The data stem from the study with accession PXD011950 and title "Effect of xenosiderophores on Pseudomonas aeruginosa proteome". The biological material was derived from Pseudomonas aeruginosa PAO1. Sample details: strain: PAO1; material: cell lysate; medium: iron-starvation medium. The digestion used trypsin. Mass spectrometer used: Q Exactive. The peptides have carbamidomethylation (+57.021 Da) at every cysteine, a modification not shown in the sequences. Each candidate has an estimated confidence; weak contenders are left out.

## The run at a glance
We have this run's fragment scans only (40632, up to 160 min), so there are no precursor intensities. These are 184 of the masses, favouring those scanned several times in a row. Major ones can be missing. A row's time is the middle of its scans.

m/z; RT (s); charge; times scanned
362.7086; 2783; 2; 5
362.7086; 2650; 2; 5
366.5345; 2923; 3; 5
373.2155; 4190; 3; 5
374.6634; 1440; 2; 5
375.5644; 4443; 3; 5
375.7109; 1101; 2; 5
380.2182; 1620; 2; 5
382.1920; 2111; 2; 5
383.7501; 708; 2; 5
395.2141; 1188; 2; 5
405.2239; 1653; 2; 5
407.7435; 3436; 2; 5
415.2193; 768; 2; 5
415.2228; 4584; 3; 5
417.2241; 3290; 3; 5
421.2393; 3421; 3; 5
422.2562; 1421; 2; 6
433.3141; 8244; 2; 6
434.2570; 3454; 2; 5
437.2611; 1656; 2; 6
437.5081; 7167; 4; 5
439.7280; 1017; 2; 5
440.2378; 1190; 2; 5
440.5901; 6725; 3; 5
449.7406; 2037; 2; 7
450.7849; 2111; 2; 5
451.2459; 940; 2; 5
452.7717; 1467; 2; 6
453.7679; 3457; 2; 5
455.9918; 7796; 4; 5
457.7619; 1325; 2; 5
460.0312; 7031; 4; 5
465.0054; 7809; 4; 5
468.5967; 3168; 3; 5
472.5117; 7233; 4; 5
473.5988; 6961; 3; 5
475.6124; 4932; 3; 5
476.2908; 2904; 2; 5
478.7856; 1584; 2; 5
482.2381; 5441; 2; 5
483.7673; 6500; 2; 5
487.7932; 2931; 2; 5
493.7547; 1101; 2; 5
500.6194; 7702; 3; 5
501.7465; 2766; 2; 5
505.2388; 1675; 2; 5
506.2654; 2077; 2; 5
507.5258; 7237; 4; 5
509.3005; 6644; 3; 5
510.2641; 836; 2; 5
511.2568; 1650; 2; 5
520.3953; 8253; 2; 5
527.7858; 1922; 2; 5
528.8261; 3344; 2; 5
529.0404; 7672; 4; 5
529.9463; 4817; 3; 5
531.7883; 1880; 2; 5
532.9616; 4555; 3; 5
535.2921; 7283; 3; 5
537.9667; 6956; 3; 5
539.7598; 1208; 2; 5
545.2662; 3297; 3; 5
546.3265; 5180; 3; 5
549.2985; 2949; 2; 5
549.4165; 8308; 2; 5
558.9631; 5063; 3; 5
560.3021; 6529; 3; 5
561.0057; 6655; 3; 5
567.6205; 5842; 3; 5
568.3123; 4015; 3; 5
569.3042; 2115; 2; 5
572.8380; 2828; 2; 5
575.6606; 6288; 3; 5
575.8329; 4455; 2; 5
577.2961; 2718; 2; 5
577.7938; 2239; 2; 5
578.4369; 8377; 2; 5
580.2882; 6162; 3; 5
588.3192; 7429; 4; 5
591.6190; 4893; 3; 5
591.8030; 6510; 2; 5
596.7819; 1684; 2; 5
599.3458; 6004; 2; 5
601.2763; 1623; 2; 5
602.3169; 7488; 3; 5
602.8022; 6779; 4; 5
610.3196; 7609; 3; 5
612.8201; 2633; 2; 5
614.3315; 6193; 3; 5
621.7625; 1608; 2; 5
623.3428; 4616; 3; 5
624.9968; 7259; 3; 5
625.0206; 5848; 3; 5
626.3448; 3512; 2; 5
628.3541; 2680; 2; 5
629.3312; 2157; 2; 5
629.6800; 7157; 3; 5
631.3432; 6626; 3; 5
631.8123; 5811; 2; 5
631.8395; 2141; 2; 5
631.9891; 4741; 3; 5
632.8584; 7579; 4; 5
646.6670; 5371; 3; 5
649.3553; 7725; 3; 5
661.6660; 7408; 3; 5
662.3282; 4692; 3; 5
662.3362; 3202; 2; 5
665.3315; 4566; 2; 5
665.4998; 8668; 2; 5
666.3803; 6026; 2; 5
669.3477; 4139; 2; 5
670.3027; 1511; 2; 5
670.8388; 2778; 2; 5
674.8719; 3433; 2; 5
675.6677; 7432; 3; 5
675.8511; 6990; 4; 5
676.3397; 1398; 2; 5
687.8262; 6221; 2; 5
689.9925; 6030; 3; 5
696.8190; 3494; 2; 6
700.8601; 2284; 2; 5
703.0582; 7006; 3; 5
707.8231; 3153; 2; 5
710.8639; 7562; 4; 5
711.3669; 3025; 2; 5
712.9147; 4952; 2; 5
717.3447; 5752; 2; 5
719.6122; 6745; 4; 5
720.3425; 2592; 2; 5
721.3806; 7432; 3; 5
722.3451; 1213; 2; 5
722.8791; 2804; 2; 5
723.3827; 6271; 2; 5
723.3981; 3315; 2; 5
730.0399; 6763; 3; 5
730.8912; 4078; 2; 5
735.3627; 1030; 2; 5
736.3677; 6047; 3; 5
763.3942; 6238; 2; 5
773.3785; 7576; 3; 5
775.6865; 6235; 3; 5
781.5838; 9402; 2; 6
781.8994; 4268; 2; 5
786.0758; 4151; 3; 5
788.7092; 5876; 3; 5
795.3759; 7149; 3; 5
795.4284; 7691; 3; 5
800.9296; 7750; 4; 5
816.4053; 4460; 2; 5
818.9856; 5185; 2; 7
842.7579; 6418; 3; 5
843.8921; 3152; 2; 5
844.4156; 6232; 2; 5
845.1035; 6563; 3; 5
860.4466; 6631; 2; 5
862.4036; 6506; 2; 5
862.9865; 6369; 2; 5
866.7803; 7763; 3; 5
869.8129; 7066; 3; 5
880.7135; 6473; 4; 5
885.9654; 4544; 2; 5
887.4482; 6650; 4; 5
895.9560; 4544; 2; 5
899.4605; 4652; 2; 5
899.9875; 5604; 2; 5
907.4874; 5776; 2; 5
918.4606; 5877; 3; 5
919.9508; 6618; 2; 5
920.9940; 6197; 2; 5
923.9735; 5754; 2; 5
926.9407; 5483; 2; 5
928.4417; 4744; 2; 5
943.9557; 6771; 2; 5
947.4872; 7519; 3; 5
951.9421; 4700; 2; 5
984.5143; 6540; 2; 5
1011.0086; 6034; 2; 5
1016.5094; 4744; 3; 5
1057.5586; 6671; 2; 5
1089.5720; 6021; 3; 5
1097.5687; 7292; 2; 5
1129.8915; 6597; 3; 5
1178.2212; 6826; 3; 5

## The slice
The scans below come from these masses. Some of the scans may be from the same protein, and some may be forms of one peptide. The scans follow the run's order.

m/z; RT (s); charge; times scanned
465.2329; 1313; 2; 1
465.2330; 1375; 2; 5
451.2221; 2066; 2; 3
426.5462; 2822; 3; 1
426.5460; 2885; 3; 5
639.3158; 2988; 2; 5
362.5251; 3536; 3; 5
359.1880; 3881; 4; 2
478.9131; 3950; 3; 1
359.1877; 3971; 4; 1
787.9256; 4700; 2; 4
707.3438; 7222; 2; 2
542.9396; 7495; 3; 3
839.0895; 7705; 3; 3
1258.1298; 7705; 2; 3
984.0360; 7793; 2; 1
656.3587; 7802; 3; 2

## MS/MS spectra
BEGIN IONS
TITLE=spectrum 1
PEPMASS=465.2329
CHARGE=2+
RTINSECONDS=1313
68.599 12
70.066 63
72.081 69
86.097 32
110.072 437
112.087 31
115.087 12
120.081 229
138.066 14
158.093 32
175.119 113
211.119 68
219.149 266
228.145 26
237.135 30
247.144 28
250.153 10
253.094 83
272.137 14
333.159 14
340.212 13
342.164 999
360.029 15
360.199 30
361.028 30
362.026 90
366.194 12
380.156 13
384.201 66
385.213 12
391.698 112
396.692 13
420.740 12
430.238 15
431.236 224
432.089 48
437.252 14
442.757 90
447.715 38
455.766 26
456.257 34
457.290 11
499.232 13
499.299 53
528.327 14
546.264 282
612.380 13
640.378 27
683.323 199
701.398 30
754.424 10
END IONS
Peaks accounted for: 175.119 y1 +R, 360.199 y3 +QG, 431.236 y4 +A, 546.264 y5 +D, 683.323 y6 +H, 342.164 y6++, 391.698 y7++ +V, 247.144 b2 +FV, 384.201 b3 +H, 499.232 b4 +D, 158.093 y1-NH3, 333.159 y6-H2O++, 366.194 b3-H2O, 219.149 a2, 237.135 internal VH, 253.094 internal HD, 72.081 imm. V, 110.072 imm. H, 112.087 imm. R-NH3, 120.081 imm. F
Call: FVHDAQGR
Match confidence: 99%

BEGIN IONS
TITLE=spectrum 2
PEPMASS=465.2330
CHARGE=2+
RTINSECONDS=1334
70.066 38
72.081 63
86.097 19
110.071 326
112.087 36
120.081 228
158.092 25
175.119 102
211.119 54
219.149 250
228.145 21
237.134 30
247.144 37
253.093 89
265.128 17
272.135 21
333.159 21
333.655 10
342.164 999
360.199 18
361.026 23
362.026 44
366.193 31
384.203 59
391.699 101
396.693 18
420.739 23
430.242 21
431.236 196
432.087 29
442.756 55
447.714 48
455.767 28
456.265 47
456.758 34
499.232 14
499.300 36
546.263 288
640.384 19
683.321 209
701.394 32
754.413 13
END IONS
Same precursor as scan 1 and at about the same time. The peaks in common include that scan's b4, y1, y3, y4, y5, y6, y6++ and y7++.
Peaks accounted for: 175.119 y1 +R, 360.199 y3 +QG, 431.236 y4 +A, 546.263 y5 +D, 683.321 y6 +H, 342.164 y6++, 391.699 y7++ +V, 247.144 b2 +FV, 384.203 b3 +H, 499.232 b4 +D, 158.092 y1-NH3, 333.159 y6-H2O++, 333.655 y6-NH3++, 366.193 b3-H2O, 219.149 a2, 237.134 internal VH, 253.093 internal HD, 72.081 imm. V, 110.071 imm. H, 112.087 imm. R-NH3, 120.081 imm. F
Call: FVHDAQGR
Match confidence: 99%

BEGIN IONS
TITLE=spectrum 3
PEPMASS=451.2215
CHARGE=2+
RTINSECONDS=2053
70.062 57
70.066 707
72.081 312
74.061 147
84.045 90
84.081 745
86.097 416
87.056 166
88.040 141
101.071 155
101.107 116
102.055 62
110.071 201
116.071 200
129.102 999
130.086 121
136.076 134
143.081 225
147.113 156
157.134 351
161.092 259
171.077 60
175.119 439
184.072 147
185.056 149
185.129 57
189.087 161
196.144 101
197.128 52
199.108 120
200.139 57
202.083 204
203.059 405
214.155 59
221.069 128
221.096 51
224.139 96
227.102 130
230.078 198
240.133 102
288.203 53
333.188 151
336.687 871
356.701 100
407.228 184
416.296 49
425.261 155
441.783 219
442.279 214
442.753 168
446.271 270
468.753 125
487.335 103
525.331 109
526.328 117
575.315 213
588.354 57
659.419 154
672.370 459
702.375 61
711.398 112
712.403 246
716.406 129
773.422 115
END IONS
Peaks accounted for: 175.119 y1 +R, 333.188 y3 +SA, 446.271 y4 +L, 575.315 y5 +E, 672.370 y6 +P, 336.687 y6++, 230.078 b2 +ND, 87.056 a1, 202.083 a2, 70.066 imm. P, 84.045 imm. E-H2O, 86.097 imm. L/I, 88.040 imm. D, 102.055 imm. E
Call: NDPELSAR
Match confidence: 99%

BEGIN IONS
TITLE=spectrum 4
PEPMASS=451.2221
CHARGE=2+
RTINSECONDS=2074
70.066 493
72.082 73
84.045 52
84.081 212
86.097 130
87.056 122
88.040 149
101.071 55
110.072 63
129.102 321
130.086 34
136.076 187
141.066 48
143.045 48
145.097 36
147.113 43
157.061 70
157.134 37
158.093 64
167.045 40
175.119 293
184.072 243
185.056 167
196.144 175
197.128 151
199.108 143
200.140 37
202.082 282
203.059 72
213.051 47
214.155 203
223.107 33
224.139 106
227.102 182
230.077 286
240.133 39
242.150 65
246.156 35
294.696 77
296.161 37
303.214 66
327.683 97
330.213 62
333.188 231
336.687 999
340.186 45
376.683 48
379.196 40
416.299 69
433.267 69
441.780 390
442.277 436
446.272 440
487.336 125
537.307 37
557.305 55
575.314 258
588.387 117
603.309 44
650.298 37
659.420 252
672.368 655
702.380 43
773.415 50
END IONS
The same precursor as scan 3 and at about the same time. Shared peaks include that scan's b2, y1, y3, y4, y5, y6 and y6++.
Peaks accounted for: 175.119 y1 +R, 246.156 y2 +A, 333.188 y3 +S, 446.272 y4 +L, 575.314 y5 +E, 672.368 y6 +P, 336.687 y6++, 230.077 b2 +ND, 158.093 y1-NH3, 557.305 y5-H2O, 327.683 y6-H2O++, 213.051 b2-NH3, 87.056 a1, 202.082 a2, 199.108 internal PE-CO, 227.102 internal PE, 340.186 internal PEL, 70.066 imm. P, 84.045 imm. E-H2O, 86.097 imm. L/I, 88.040 imm. D
Call: NDPELSAR
Match confidence: 99%
Probable second peptide in the scan: QLATAIKR, charge 2, m/z 450.78; its peaks: 242.150 b2, 303.214 y2, 416.299 y3, 487.336 y4, 588.387 y5, 659.420 y6

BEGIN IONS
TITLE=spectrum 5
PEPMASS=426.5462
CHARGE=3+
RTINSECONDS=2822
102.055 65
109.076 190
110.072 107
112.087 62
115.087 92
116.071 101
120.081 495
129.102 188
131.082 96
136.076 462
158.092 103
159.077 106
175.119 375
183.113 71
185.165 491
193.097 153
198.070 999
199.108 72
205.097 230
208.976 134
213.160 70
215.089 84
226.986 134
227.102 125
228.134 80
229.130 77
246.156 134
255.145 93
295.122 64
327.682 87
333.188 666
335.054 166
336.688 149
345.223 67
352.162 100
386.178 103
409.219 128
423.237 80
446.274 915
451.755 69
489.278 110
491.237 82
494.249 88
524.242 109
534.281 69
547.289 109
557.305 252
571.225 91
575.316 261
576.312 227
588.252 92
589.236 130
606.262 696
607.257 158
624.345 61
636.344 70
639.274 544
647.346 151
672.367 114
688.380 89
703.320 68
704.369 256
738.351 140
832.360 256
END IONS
Compared with scan 4, this peptide measures about 376.19 Da heavier. Shared peaks include that scan's y1, y2, y3, y4, y5, y6 and y6++. Moved by the same mass: that scan's b2 to 606.262 (b5 here).
Peaks accounted for: 175.119 y1 +R, 246.156 y2 +A, 333.188 y3 +S, 446.274 y4 +L, 575.316 y5 +E, 672.367 y6 +P, 336.688 y6++, 491.237 b4, 606.262 b5 +D, 703.320 b6 +P, 352.162 b6++, 832.360 b7 +E, 158.092 y1-NH3, 229.130 y2-NH3, 557.305 y5-H2O, 327.682 y6-H2O++, 588.252 b5-H2O, 589.236 b5-NH3, 295.122 b5-NH3++, 193.097 a2, 131.082 internal SA-CO, 159.077 internal SA, 199.108 internal PE-CO, 227.102 internal PE, 386.178 internal RND, 102.055 imm. E, 112.087 imm. R-NH3, 136.076 imm. Y
Call: GYRNDPELSAR
Match confidence: 99%

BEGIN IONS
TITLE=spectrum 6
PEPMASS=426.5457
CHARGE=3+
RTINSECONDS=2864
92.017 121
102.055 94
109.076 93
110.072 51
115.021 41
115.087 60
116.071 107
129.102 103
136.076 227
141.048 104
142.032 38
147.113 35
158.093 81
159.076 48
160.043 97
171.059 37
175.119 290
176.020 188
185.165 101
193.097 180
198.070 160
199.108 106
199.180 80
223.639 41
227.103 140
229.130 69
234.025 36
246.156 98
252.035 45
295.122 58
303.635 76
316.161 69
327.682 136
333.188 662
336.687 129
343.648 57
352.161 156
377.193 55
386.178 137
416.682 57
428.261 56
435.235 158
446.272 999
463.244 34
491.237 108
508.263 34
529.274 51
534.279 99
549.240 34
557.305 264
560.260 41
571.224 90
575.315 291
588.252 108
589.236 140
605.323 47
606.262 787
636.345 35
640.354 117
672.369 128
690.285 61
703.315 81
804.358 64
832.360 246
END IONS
Same precursor as scan 5. The peaks in common include that scan's b7, y1, y2, y3, y4, y5, y6 and y6++.
Peaks accounted for: 175.119 y1 +R, 246.156 y2 +A, 333.188 y3 +S, 446.272 y4 +L, 223.639 y4++, 575.315 y5 +E, 672.369 y6 +P, 336.687 y6++, 529.274 y9++ +RND, 377.193 b3 +GYR, 491.237 b4 +N, 606.262 b5 +D, 303.635 b5++, 703.315 b6 +P, 352.161 b6++, 832.360 b7 +E, 416.682 b7++, 158.093 y1-NH3, 229.130 y2-NH3, 316.161 y3-NH3, 428.261 y4-H2O, 557.305 y5-H2O, 327.682 y6-H2O++, 588.252 b5-H2O, 589.236 b5-NH3, 295.122 b5-NH3++, 343.648 b6-NH3++, 193.097 a2, 463.244 a4, 804.358 a7, 159.076 internal SA, 199.108 internal PE-CO, 227.103 internal PE, 386.178 internal RND, 549.240 internal YRND, 102.055 imm. E, 136.076 imm. Y
Call: GYRNDPELSAR
Match confidence: 99%

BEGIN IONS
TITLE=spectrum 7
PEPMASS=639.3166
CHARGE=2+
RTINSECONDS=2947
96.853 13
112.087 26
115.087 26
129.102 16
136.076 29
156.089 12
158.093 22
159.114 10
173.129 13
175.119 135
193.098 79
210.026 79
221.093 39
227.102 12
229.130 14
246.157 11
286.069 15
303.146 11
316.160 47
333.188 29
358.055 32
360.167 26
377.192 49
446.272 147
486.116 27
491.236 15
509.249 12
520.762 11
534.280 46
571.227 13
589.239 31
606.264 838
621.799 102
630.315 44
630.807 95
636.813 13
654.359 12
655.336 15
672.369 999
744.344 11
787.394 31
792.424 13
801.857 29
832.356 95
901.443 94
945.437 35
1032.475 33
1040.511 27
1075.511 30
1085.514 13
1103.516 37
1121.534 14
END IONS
The same neutral mass as scan 5, in a different charge state, but 2 min later. The peaks in common include that scan's b4, b5, b7, y1, y2, y3, y4 and y6.
Peaks accounted for: 175.119 y1 +R, 246.157 y2 +A, 333.188 y3 +S, 446.272 y4 +L, 672.369 y6 +PE, 787.394 y7 +D, 901.443 y8 +N, 221.093 b2 +GY, 377.192 b3 +R, 491.236 b4 +N, 606.264 b5 +D, 832.356 b7 +PE, 945.437 b8 +L, 1032.475 b9 +S, 1103.516 b10 +A, 158.093 y1-NH3, 229.130 y2-NH3, 316.160 y3-NH3, 654.359 y6-H2O, 655.336 y6-NH3, 1040.511 y9-NH3, 520.762 y9-NH3++, 360.167 b3-NH3, 589.239 b5-NH3, 193.098 a2, 1075.511 a10, 630.315 precursor-H2O++, 630.807 precursor-NH3++, 227.102 internal PE, 112.087 imm. R-NH3, 136.076 imm. Y
Call: GYRNDPELSAR
Match confidence: 99%

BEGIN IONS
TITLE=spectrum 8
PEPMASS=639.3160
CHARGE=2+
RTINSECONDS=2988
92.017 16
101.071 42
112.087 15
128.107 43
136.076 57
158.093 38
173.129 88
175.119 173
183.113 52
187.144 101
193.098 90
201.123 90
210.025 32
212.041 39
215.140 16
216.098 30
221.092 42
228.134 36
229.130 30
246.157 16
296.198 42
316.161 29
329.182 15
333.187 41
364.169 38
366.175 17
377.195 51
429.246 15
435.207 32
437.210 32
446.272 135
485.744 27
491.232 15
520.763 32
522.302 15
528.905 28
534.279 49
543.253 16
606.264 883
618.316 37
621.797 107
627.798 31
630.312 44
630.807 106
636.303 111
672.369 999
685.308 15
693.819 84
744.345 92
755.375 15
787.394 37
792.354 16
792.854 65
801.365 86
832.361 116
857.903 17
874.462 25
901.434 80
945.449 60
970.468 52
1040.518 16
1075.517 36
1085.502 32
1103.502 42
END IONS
Same neutral mass as scan 5, at another charge, but 3 min later. Shared peaks include scan 5's b4, b5, b7, y1, y2, y3, y4 and y6.
Peaks accounted for: 175.119 y1 +R, 246.157 y2 +A, 333.187 y3 +S, 446.272 y4 +L, 672.369 y6 +PE, 787.394 y7 +D, 901.434 y8 +N, 221.092 b2 +GY, 377.195 b3 +R, 491.232 b4 +N, 606.264 b5 +D, 832.361 b7 +PE, 945.449 b8 +L, 1103.502 b10 +SA, 158.093 y1-NH3, 229.130 y2-NH3, 316.161 y3-NH3, 429.246 y4-NH3, 1040.518 y9-NH3, 520.763 y9-NH3++, 685.308 b6-H2O, 1085.502 b10-H2O, 543.253 b10-H2O++, 193.098 a2, 1075.517 a10, 630.312 precursor-H2O++, 630.807 precursor-NH3++, 173.129 internal LS-CO, 183.113 internal LS-H2O, 201.123 internal LS, 112.087 imm. R-NH3, 136.076 imm. Y
Call: GYRNDPELSAR
Match confidence: 99%

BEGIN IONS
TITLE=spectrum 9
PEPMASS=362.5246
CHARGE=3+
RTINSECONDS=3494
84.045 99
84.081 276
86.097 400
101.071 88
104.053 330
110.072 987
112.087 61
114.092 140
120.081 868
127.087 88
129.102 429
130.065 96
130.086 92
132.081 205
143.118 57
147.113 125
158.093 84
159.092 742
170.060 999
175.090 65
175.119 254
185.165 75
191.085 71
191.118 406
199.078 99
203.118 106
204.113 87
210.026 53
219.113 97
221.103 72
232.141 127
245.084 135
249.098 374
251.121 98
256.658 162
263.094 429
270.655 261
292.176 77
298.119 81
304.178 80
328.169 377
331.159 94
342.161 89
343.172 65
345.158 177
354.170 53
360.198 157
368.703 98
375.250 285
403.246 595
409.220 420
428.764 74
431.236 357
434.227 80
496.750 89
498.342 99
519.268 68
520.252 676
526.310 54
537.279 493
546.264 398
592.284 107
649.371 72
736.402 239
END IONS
Against scan 2, this peptide measures about 156.10 Da heavier. Shared peaks include that scan's y1, y3, y4, y5 and y6++. Moved by the same mass: that scan's b2 to 403.246 (b3 here).
Peaks accounted for: 175.119 y1 +R, 232.141 y2 +G, 360.198 y3 +Q, 431.236 y4 +A, 546.264 y5 +D, 342.161 y6++ +H, 304.178 b2 +RF, 403.246 b3 +V, 270.655 b4++ +H, 328.169 b5++ +D, 158.093 y1-NH3, 343.172 y3-NH3, 375.250 a3, 84.045 imm. Q-NH3, 101.071 imm. Q, 110.072 imm. H, 112.087 imm. R-NH3, 120.081 imm. F
Call: RFVHDAQGR
Match confidence: 99%

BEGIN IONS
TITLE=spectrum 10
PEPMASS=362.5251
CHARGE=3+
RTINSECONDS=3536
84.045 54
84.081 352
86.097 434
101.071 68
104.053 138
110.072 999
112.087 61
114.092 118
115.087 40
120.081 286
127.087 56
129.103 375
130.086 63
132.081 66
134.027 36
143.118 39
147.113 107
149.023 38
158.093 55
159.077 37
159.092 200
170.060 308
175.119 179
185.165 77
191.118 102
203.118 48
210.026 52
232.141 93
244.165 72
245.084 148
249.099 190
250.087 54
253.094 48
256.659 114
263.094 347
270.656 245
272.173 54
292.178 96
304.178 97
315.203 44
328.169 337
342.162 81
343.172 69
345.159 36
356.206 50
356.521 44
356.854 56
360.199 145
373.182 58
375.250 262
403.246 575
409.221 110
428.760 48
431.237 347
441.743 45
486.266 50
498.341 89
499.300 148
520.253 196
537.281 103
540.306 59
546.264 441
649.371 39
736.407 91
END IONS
Same precursor as scan 9. Recurring here: scan 9's b4++, b5++, y1, y2, y3, y4, y5 and y6++.
Peaks accounted for: 175.119 y1 +R, 232.141 y2 +G, 360.199 y3 +Q, 431.237 y4 +A, 546.264 y5 +D, 342.162 y6++ +H, 304.178 b2 +RF, 403.246 b3 +V, 540.306 b4 +H, 270.656 b4++, 328.169 b5++ +D, 158.093 y1-NH3, 343.172 y3-NH3, 375.250 a3, 356.521 precursor-H2O+++, 356.854 precursor-NH3+++, 253.094 internal HD, 84.045 imm. Q-NH3, 101.071 imm. Q, 110.072 imm. H, 112.087 imm. R-NH3, 120.081 imm. F
Call: RFVHDAQGR
Match confidence: 99%

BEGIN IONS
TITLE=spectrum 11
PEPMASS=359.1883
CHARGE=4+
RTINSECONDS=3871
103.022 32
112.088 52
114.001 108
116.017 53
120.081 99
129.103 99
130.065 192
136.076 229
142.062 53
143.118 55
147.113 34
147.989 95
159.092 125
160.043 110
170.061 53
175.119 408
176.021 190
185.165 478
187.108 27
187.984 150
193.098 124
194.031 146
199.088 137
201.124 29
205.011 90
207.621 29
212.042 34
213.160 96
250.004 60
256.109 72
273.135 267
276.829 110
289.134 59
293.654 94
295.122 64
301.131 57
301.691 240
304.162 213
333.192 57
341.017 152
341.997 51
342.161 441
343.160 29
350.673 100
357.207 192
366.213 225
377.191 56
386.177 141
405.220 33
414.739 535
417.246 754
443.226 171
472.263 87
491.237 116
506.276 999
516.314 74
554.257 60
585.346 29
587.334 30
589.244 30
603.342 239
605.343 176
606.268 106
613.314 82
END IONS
Relative to scan 7, this peptide measures about 156.11 Da heavier. Recurring here: that scan's b3, b4, b5 and y1.
Peaks accounted for: 175.119 y1 +R, 301.691 y5++, 366.213 y6++ +E, 414.739 y7++ +P, 276.829 y7+++, 405.220 y10+++ +RND, 377.191 b3 +GYR, 491.237 b4 +N, 606.268 b5 +D, 472.263 y4-NH3, 585.346 y5-NH3, 357.207 y6-H2O++, 295.122 b5-NH3++, 343.160 b6-H2O++, 193.098 a2, 386.177 internal RND, 112.088 imm. R-NH3, 136.076 imm. Y
Call: GYRNDPELSARR
Match confidence: 99%

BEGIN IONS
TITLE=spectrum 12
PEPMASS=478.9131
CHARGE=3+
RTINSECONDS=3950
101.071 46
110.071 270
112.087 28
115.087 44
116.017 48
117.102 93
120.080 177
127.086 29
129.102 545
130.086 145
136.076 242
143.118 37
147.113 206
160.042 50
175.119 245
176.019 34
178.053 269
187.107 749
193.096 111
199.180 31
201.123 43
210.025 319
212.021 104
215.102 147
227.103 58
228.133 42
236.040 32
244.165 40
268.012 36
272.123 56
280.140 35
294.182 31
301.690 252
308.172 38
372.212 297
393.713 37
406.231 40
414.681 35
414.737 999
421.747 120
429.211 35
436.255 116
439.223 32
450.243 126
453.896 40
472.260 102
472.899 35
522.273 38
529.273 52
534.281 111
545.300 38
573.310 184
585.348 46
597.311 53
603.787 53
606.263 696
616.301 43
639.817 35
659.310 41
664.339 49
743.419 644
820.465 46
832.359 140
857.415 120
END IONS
Peaks accounted for: 175.119 y1 +R, 301.690 y5++, 414.737 y7++ +PE, 529.273 y9++ +ND, 606.263 b5, 832.359 b7 +PE, 585.348 y5-NH3, 193.096 a2, 472.899 precursor-NH3+++, 112.087 imm. R-NH3, 136.076 imm. Y
Call: GYRNDPELSARR isolated at M+1
Match confidence: 75%

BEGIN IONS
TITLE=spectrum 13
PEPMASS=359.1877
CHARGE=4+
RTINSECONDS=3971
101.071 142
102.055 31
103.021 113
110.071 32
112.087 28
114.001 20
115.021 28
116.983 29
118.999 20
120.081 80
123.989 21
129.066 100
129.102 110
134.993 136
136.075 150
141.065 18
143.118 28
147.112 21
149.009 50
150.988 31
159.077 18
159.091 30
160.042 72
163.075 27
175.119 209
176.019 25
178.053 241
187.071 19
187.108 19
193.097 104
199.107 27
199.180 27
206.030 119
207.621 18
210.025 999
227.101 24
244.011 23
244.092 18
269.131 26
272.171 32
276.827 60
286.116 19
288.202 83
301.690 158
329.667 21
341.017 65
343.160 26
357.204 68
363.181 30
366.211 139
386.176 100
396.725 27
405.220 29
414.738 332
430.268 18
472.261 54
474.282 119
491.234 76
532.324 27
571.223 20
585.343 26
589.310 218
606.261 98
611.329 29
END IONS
The same precursor as scan 11, but 2 min later. Recurring here: that scan's b4, b5, y1, y5++, y6++, y7++, y7+++ and y10+++.
Peaks accounted for: 175.119 y1 +R, 301.690 y5++, 366.211 y6++ +E, 414.738 y7++ +P, 276.827 y7+++, 405.220 y10+++ +RND, 491.234 b4, 606.261 b5 +D, 472.261 y4-NH3, 585.343 y5-NH3, 357.204 y6-H2O++, 193.097 a2, 386.176 internal RND, 102.055 imm. E, 112.087 imm. R-NH3, 136.075 imm. Y
Call: GYRNDPELSARR
Match confidence: 98%

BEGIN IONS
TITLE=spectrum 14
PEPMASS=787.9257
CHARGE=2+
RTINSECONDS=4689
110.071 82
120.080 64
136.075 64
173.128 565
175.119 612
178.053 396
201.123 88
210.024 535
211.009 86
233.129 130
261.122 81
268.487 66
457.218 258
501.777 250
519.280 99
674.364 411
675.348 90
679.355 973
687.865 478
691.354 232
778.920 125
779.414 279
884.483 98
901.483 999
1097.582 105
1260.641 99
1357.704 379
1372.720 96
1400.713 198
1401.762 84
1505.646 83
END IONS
Peaks accounted for: 175.119 y1 +R, 691.354 y6, 901.483 y8 +PL, 687.865 y12++, 201.123 b2 +SI, 674.364 b6, 884.483 b8 +PL, 1400.713 b13, 1097.582 y10-NH3, 1260.641 y11-NH3, 1357.704 y12-NH3, 679.355 y12-NH3++, 173.128 a2, 778.920 precursor-H2O++, 779.414 precursor-NH3++, 233.129 internal PY-CO, 261.122 internal PY, 136.075 imm. Y
Call: SIPYGRPLPGQAYR
Match confidence: 90%

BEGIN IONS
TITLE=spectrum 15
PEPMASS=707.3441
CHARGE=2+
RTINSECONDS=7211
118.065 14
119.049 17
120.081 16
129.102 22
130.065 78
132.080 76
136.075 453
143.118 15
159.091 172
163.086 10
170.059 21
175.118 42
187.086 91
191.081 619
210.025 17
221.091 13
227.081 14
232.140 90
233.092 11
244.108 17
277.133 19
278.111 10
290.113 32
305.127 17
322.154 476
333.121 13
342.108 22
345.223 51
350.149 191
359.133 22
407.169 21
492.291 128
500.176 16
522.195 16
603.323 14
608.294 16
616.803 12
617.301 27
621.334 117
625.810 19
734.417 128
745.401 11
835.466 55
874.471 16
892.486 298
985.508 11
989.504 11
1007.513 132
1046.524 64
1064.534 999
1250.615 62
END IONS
Peaks accounted for: 175.118 y1 +R, 232.140 y2 +G, 345.223 y3 +L, 492.291 y4 +F, 621.334 y5 +E, 734.417 y6 +L, 835.466 y7 +T, 892.486 y8 +G, 1007.513 y9 +D, 1064.534 y10 +G, 1250.615 y11 +W, 625.810 y11++, 350.149 b2 +YW, 407.169 b3 +G, 522.195 b4 +D, 603.323 y5-H2O, 874.471 y8-H2O, 989.504 y9-H2O, 1046.524 y10-H2O, 616.803 y11-H2O++, 617.301 y11-NH3++, 322.154 a2, 244.108 internal WG, 359.133 internal WGD, 120.081 imm. F, 136.075 imm. Y, 159.091 imm. W
Call: YWGDGTLEFLGR
Match confidence: 99%

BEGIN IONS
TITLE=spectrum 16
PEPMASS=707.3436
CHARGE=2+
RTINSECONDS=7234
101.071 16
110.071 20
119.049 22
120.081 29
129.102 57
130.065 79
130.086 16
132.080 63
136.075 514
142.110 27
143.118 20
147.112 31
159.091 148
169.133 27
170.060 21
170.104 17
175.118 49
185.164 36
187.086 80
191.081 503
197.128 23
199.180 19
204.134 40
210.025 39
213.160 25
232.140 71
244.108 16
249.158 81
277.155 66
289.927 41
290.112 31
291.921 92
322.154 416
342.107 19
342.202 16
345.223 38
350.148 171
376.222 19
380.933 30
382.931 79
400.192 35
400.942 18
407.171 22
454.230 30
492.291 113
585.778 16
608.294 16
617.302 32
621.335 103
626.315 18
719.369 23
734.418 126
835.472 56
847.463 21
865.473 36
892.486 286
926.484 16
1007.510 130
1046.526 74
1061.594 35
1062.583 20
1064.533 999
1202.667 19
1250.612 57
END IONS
The same precursor as scan 15 and at about the same time. Shared peaks include that scan's y4, y5, y6, y7, y8, y9, y10 and y11.
Peaks accounted for: 175.118 y1 +R, 232.140 y2 +G, 345.223 y3 +L, 492.291 y4 +F, 621.335 y5 +E, 734.418 y6 +L, 835.472 y7 +T, 892.486 y8 +G, 1007.510 y9 +D, 1064.533 y10 +G, 1250.612 y11 +W, 350.148 b2 +YW, 407.171 b3 +G, 1046.526 y10-H2O, 617.302 y11-NH3++, 322.154 a2, 244.108 internal WG, 120.081 imm. F, 136.075 imm. Y, 159.091 imm. W
Call: YWGDGTLEFLGR
Match confidence: 99%

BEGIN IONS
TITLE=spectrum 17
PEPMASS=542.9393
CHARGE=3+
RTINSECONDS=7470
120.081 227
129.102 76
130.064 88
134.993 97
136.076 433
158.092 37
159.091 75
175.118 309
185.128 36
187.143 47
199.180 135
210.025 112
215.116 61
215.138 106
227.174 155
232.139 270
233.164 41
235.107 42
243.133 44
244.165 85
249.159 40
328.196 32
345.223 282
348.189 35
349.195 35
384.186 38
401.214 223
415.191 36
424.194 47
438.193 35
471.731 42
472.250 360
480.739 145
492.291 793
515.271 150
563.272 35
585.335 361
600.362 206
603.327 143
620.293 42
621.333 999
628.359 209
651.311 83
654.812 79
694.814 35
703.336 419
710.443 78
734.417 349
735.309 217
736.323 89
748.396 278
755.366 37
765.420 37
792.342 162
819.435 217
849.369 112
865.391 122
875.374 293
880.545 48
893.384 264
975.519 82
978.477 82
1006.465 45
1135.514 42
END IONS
Compared with scan 15, this peptide measures about 213.12 Da heavier. Recurring here: scan 15's y1, y2, y3, y4, y5 and y6. Moved by the same mass: that scan's b2 to 563.272 (b4 here), b3 to 620.293 (b5 here).
Peaks accounted for: 175.118 y1 +R, 232.139 y2 +G, 345.223 y3 +L, 492.291 y4 +F, 621.333 y5 +E, 734.417 y6 +L, 563.272 b4, 620.293 b5 +G, 792.342 b7 +DG, 893.384 b8 +T, 1006.465 b9 +L, 1135.514 b10 +E, 158.092 y1-NH3, 215.116 y2-NH3, 328.196 y3-NH3, 603.327 y5-H2O, 875.374 b8-H2O, 438.193 b8-H2O++, 349.195 a3, 865.391 a8, 978.477 a9, 187.143 internal TL-CO, 215.138 internal TL, 243.133 internal LE, 120.081 imm. F, 136.076 imm. Y, 159.091 imm. W
Call: GRYWGDGTLEFLGR
Match confidence: 99%

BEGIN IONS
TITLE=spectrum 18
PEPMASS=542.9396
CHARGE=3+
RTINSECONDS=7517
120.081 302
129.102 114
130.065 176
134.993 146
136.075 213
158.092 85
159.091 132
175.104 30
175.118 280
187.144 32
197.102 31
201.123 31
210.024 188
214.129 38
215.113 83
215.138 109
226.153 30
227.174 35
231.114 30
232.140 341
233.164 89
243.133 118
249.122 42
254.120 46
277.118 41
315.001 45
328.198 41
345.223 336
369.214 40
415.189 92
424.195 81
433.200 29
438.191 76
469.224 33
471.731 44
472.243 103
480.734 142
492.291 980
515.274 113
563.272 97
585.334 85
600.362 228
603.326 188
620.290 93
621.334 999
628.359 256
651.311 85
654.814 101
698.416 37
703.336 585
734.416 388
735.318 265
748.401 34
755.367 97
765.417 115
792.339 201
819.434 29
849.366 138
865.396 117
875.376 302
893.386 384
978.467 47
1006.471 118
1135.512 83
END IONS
Same precursor as scan 17. The peaks in common include scan 17's b9, b10, y1, y2, y3, y4, y5 and y6.
Peaks accounted for: 175.118 y1 +R, 232.140 y2 +G, 345.223 y3 +L, 492.291 y4 +F, 621.334 y5 +E, 734.416 y6 +L, 214.129 b2 +GR, 563.272 b4 +YW, 620.290 b5 +G, 735.318 b6 +D, 792.339 b7 +G, 893.386 b8 +T, 1006.471 b9 +L, 1135.512 b10 +E, 158.092 y1-NH3, 215.113 y2-NH3, 328.198 y3-NH3, 603.326 y5-H2O, 197.102 b2-NH3, 875.376 b8-H2O, 438.191 b8-H2O++, 865.396 a8, 187.144 internal TL-CO, 215.138 internal TL, 243.133 internal LE, 249.122 internal EF-CO, 277.118 internal EF, 120.081 imm. F, 136.075 imm. Y, 159.091 imm. W
Call: GRYWGDGTLEFLGR
Match confidence: 99%
Probable second peptide in the scan: RIMNIHPGVTREDSPYER, charge 4, m/z 543.28; its peaks: 515.274 b4, 628.359 b5, 651.311 y5, 765.417 b6

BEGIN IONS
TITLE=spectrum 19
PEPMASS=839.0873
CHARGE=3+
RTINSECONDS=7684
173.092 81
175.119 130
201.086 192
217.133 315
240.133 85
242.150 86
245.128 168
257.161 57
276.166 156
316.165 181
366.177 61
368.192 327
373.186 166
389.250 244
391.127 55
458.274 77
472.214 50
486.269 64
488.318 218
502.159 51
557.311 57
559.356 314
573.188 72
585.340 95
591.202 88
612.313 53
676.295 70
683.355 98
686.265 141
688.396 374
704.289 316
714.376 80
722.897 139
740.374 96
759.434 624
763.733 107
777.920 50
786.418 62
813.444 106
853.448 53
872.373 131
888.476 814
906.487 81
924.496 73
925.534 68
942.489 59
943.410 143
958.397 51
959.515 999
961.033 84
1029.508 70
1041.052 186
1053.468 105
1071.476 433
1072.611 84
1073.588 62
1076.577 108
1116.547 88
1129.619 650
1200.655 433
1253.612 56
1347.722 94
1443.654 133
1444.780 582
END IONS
Peaks accounted for: 175.119 y1 +R, 276.166 y2 +T, 389.250 y3 +L, 488.318 y4 +V, 559.356 y5 +A, 688.396 y6 +E, 759.434 y7 +A, 888.476 y8 +E, 959.515 y9 +A, 1129.619 y11 +GL, 1200.655 y12 +A, 1347.722 y13 +F, 1444.780 y14 +P, 722.897 y14++, 906.487 y18++, 201.086 b2 +AE, 591.202 b6, 704.289 b7 +L, 872.373 b9 +PA, 943.410 b10 +A, 1071.476 b11 +Q, 1443.654 b15, 942.489 y9-NH3, 714.376 y14-NH3++, 777.920 y15-H2O++, 1053.468 b11-H2O, 173.092 a2, 676.295 a7, 217.133 internal PF-CO, 240.133 internal PAA, 242.150 internal AGL, 245.128 internal PF, 316.165 internal PFA, 368.192 internal PAAQ, 373.186 internal QPF, 391.127 internal GSMD, 486.269 internal PFAGL, 557.311 internal PFAGLA, 612.313 internal PAAQPF
Call: AEGSMDLPAAQPFAGLAEAEAVLTR
Match confidence: 99%

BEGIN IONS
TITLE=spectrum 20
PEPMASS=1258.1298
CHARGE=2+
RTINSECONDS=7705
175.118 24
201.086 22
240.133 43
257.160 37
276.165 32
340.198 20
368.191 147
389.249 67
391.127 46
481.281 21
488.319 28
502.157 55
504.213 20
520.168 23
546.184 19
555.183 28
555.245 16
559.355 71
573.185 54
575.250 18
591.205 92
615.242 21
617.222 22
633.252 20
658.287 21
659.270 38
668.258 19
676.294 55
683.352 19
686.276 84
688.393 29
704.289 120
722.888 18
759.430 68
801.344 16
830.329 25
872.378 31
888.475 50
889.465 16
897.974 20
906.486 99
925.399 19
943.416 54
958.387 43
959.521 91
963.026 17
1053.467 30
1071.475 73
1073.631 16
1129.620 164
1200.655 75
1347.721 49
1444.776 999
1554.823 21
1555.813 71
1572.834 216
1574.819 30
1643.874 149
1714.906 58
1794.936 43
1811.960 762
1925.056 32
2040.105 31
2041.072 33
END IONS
The same neutral mass as scan 19, at another charge and at about the same time. The peaks in common include scan 19's y8, y9, y11, y12, y13, y14, y14++ and y18++.
Peaks accounted for: 175.118 y1 +R, 276.165 y2 +T, 389.249 y3 +L, 488.319 y4 +V, 559.355 y5 +A, 688.393 y6 +E, 759.430 y7 +A, 888.475 y8 +E, 959.521 y9 +A, 1129.620 y11 +GL, 1200.655 y12 +A, 1347.721 y13 +F, 1444.776 y14 +P, 722.888 y14++, 1572.834 y15 +Q, 1643.874 y16 +A, 1714.906 y17 +A, 1811.960 y18 +P, 906.486 y18++, 1925.056 y19 +L, 963.026 y19++, 201.086 b2 +AE, 591.205 b6, 704.289 b7 +L, 801.344 b8 +P, 872.378 b9 +A, 943.416 b10 +A, 1071.475 b11 +Q, 1554.823 y15-H2O, 1555.813 y15-NH3, 1794.936 y18-NH3, 897.974 y18-NH3++, 686.276 b7-H2O, 925.399 b10-H2O, 1053.467 b11-H2O, 676.294 a7, 240.133 internal PAA, 368.191 internal PAAQ, 391.127 internal GSMD
Call: AEGSMDLPAAQPFAGLAEAEAVLTR
Match confidence: 99%

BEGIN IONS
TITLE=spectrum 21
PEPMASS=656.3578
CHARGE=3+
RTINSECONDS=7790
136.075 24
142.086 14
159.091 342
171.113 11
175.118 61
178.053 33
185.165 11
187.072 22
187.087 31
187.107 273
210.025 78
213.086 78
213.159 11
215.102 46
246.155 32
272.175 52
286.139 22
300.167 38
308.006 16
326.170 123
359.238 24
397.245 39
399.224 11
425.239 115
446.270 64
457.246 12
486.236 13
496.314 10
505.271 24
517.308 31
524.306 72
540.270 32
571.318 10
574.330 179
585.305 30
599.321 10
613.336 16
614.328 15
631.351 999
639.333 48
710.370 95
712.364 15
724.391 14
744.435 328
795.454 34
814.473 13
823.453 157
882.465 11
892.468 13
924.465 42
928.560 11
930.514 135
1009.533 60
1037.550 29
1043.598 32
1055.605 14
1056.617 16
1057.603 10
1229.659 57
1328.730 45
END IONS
Peaks accounted for: 175.118 y1 +R, 246.155 y2 +A, 359.238 y3 +L, 446.270 y4 +S, 517.308 y5 +A, 574.330 y6 +G, 631.351 y7 +G, 744.435 y8 +I, 930.514 y9 +W, 1043.598 y10 +L, 1229.659 y12 +GE, 1328.730 y13 +V, 215.102 b2 +DV, 540.270 b5 +PDL, 639.333 b6 +V, 924.465 b9 +VGE, 1037.550 b10 +L, 613.336 y7-H2O, 614.328 y7-NH3, 457.246 y9-NH3++, 187.107 a2, 171.113 internal IG, 185.165 internal LV-CO, 187.072 internal GE, 213.086 internal PD, 213.159 internal LV, 272.175 internal LW-CO, 286.139 internal VGE, 300.167 internal LW, 326.170 internal PDL, 399.224 internal VGEL, 425.239 internal VPDL, 486.236 internal GELW, 524.306 internal PDLVV, 159.091 imm. W
Call: DVPDLVVGELWIGGASLAR
Match confidence: 99%

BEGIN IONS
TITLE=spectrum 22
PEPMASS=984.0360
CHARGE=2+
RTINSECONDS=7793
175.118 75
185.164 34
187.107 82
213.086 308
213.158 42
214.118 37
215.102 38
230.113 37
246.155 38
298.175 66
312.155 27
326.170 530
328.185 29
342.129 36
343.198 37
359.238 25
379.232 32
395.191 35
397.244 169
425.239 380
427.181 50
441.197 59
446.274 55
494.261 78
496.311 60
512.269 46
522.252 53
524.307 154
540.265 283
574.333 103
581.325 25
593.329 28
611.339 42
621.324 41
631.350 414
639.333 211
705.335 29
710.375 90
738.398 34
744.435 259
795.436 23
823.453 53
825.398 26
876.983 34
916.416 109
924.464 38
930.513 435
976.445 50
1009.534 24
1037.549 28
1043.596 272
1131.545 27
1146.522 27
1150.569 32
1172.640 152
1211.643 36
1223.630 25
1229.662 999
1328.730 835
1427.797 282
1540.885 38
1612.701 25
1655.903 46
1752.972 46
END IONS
The same neutral mass as scan 21, at another charge and at about the same time. Shared peaks include that scan's y4, y6, y7, y8, y9, y10, y12 and y13.
Peaks accounted for: 175.118 y1 +R, 246.155 y2 +A, 359.238 y3 +L, 446.274 y4 +S, 574.333 y6 +GA, 631.350 y7 +G, 744.435 y8 +I, 930.513 y9 +W, 1043.596 y10 +L, 1172.640 y11 +E, 1229.662 y12 +G, 1328.730 y13 +V, 1427.797 y14 +V, 1540.885 y15 +L, 1655.903 y16 +D, 1752.972 y17 +P, 876.983 y17++, 215.102 b2 +DV, 312.155 b3 +P, 427.181 b4 +D, 540.265 b5 +L, 639.333 b6 +V, 738.398 b7 +V, 924.464 b9 +GE, 1037.549 b10 +L, 1223.630 b11 +W, 1211.643 y12-H2O, 522.252 b5-H2O, 621.324 b6-H2O, 187.107 a2, 512.269 a5, 611.339 a6, 185.164 internal LV-CO, 213.086 internal PD, 213.158 internal LV, 326.170 internal PDL, 328.185 internal DLV, 343.198 internal ASLA, 425.239 internal VPDL, 524.307 internal PDLVV, 581.325 internal PDLVVG
Call: DVPDLVVGELWIGGASLAR
Match confidence: 99%
Probable second peptide in the scan: AAALGACGIHEVPGGHFDCLGEALAQSLSKPMPEEASR, charge 4, m/z 984.22; its peaks: 214.118 b3, 916.416 y8, 1131.545 y10, 1150.569 b12

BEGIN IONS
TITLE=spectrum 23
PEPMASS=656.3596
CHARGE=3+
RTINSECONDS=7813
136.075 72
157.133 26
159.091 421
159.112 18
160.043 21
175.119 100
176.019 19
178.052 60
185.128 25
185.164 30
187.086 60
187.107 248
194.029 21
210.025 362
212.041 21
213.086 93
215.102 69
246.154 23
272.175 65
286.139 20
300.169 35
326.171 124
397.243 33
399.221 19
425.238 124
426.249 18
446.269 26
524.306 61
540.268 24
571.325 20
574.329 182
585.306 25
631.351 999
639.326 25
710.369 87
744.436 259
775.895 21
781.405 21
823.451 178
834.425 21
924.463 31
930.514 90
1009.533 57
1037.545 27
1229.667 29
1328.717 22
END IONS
The same neutral mass as scan 22, in a different charge state and at about the same time. Recurring here: scan 22's y2, y4, y6, y7, y8, y9, y12 and y13.
Peaks accounted for: 175.119 y1 +R, 246.154 y2 +A, 446.269 y4 +SL, 574.329 y6 +GA, 631.351 y7 +G, 744.436 y8 +I, 930.514 y9 +W, 1229.667 y12 +GEL, 1328.717 y13 +V, 215.102 b2 +DV, 540.268 b5 +PDL, 639.326 b6 +V, 924.463 b9 +VGE, 1037.545 b10 +L, 187.107 a2, 157.133 internal LA-CO, 185.128 internal LA, 213.086 internal PD, 272.175 internal LW-CO, 286.139 internal VGE, 300.169 internal LW, 326.171 internal PDL, 399.221 internal VGEL, 425.238 internal VPDL, 524.306 internal PDLVV, 159.091 imm. W
Call: DVPDLVVGELWIGGASLAR
Match confidence: 99%

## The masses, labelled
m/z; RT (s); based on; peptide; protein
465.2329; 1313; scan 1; FVHDAQGR; pchE
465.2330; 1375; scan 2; FVHDAQGR; pchE
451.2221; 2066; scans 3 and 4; NDPELSAR; pchE
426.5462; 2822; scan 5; GYRNDPELSAR; pchE
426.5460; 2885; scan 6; GYRNDPELSAR; pchE
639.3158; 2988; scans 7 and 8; GYRNDPELSAR; pchE
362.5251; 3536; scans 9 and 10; RFVHDAQGR; pchE
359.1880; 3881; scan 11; GYRNDPELSARR; pchE
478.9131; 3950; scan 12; GYRNDPELSARR isolated at M+1 (uncertain); pchE, if the peptide is right
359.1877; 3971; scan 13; GYRNDPELSARR; pchE
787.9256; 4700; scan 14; SIPYGRPLPGQAYR; pchE
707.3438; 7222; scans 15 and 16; YWGDGTLEFLGR; pchE
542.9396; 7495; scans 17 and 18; GRYWGDGTLEFLGR; pchE
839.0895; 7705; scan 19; AEGSMDLPAAQPFAGLAEAEAVLTR; pchE
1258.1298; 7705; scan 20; AEGSMDLPAAQPFAGLAEAEAVLTR; pchE
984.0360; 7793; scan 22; DVPDLVVGELWIGGASLAR; pchE
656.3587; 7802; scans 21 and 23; DVPDLVVGELWIGGASLAR; pchE

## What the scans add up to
- Scans 1, 2, 3, 4, 5, 6, 7, 8, 9, 10, 11, 13, 14, 15, 16, 17, 18, 19, 20, 21, 22 and 23: 10 peptides of Pyochelin synthetase PchE (pchE, G3XCV2). These scans cover residues 862-875, 883-921, 929-942 and 996-1020 of its 1438 residues. Scan 12 may belong here too.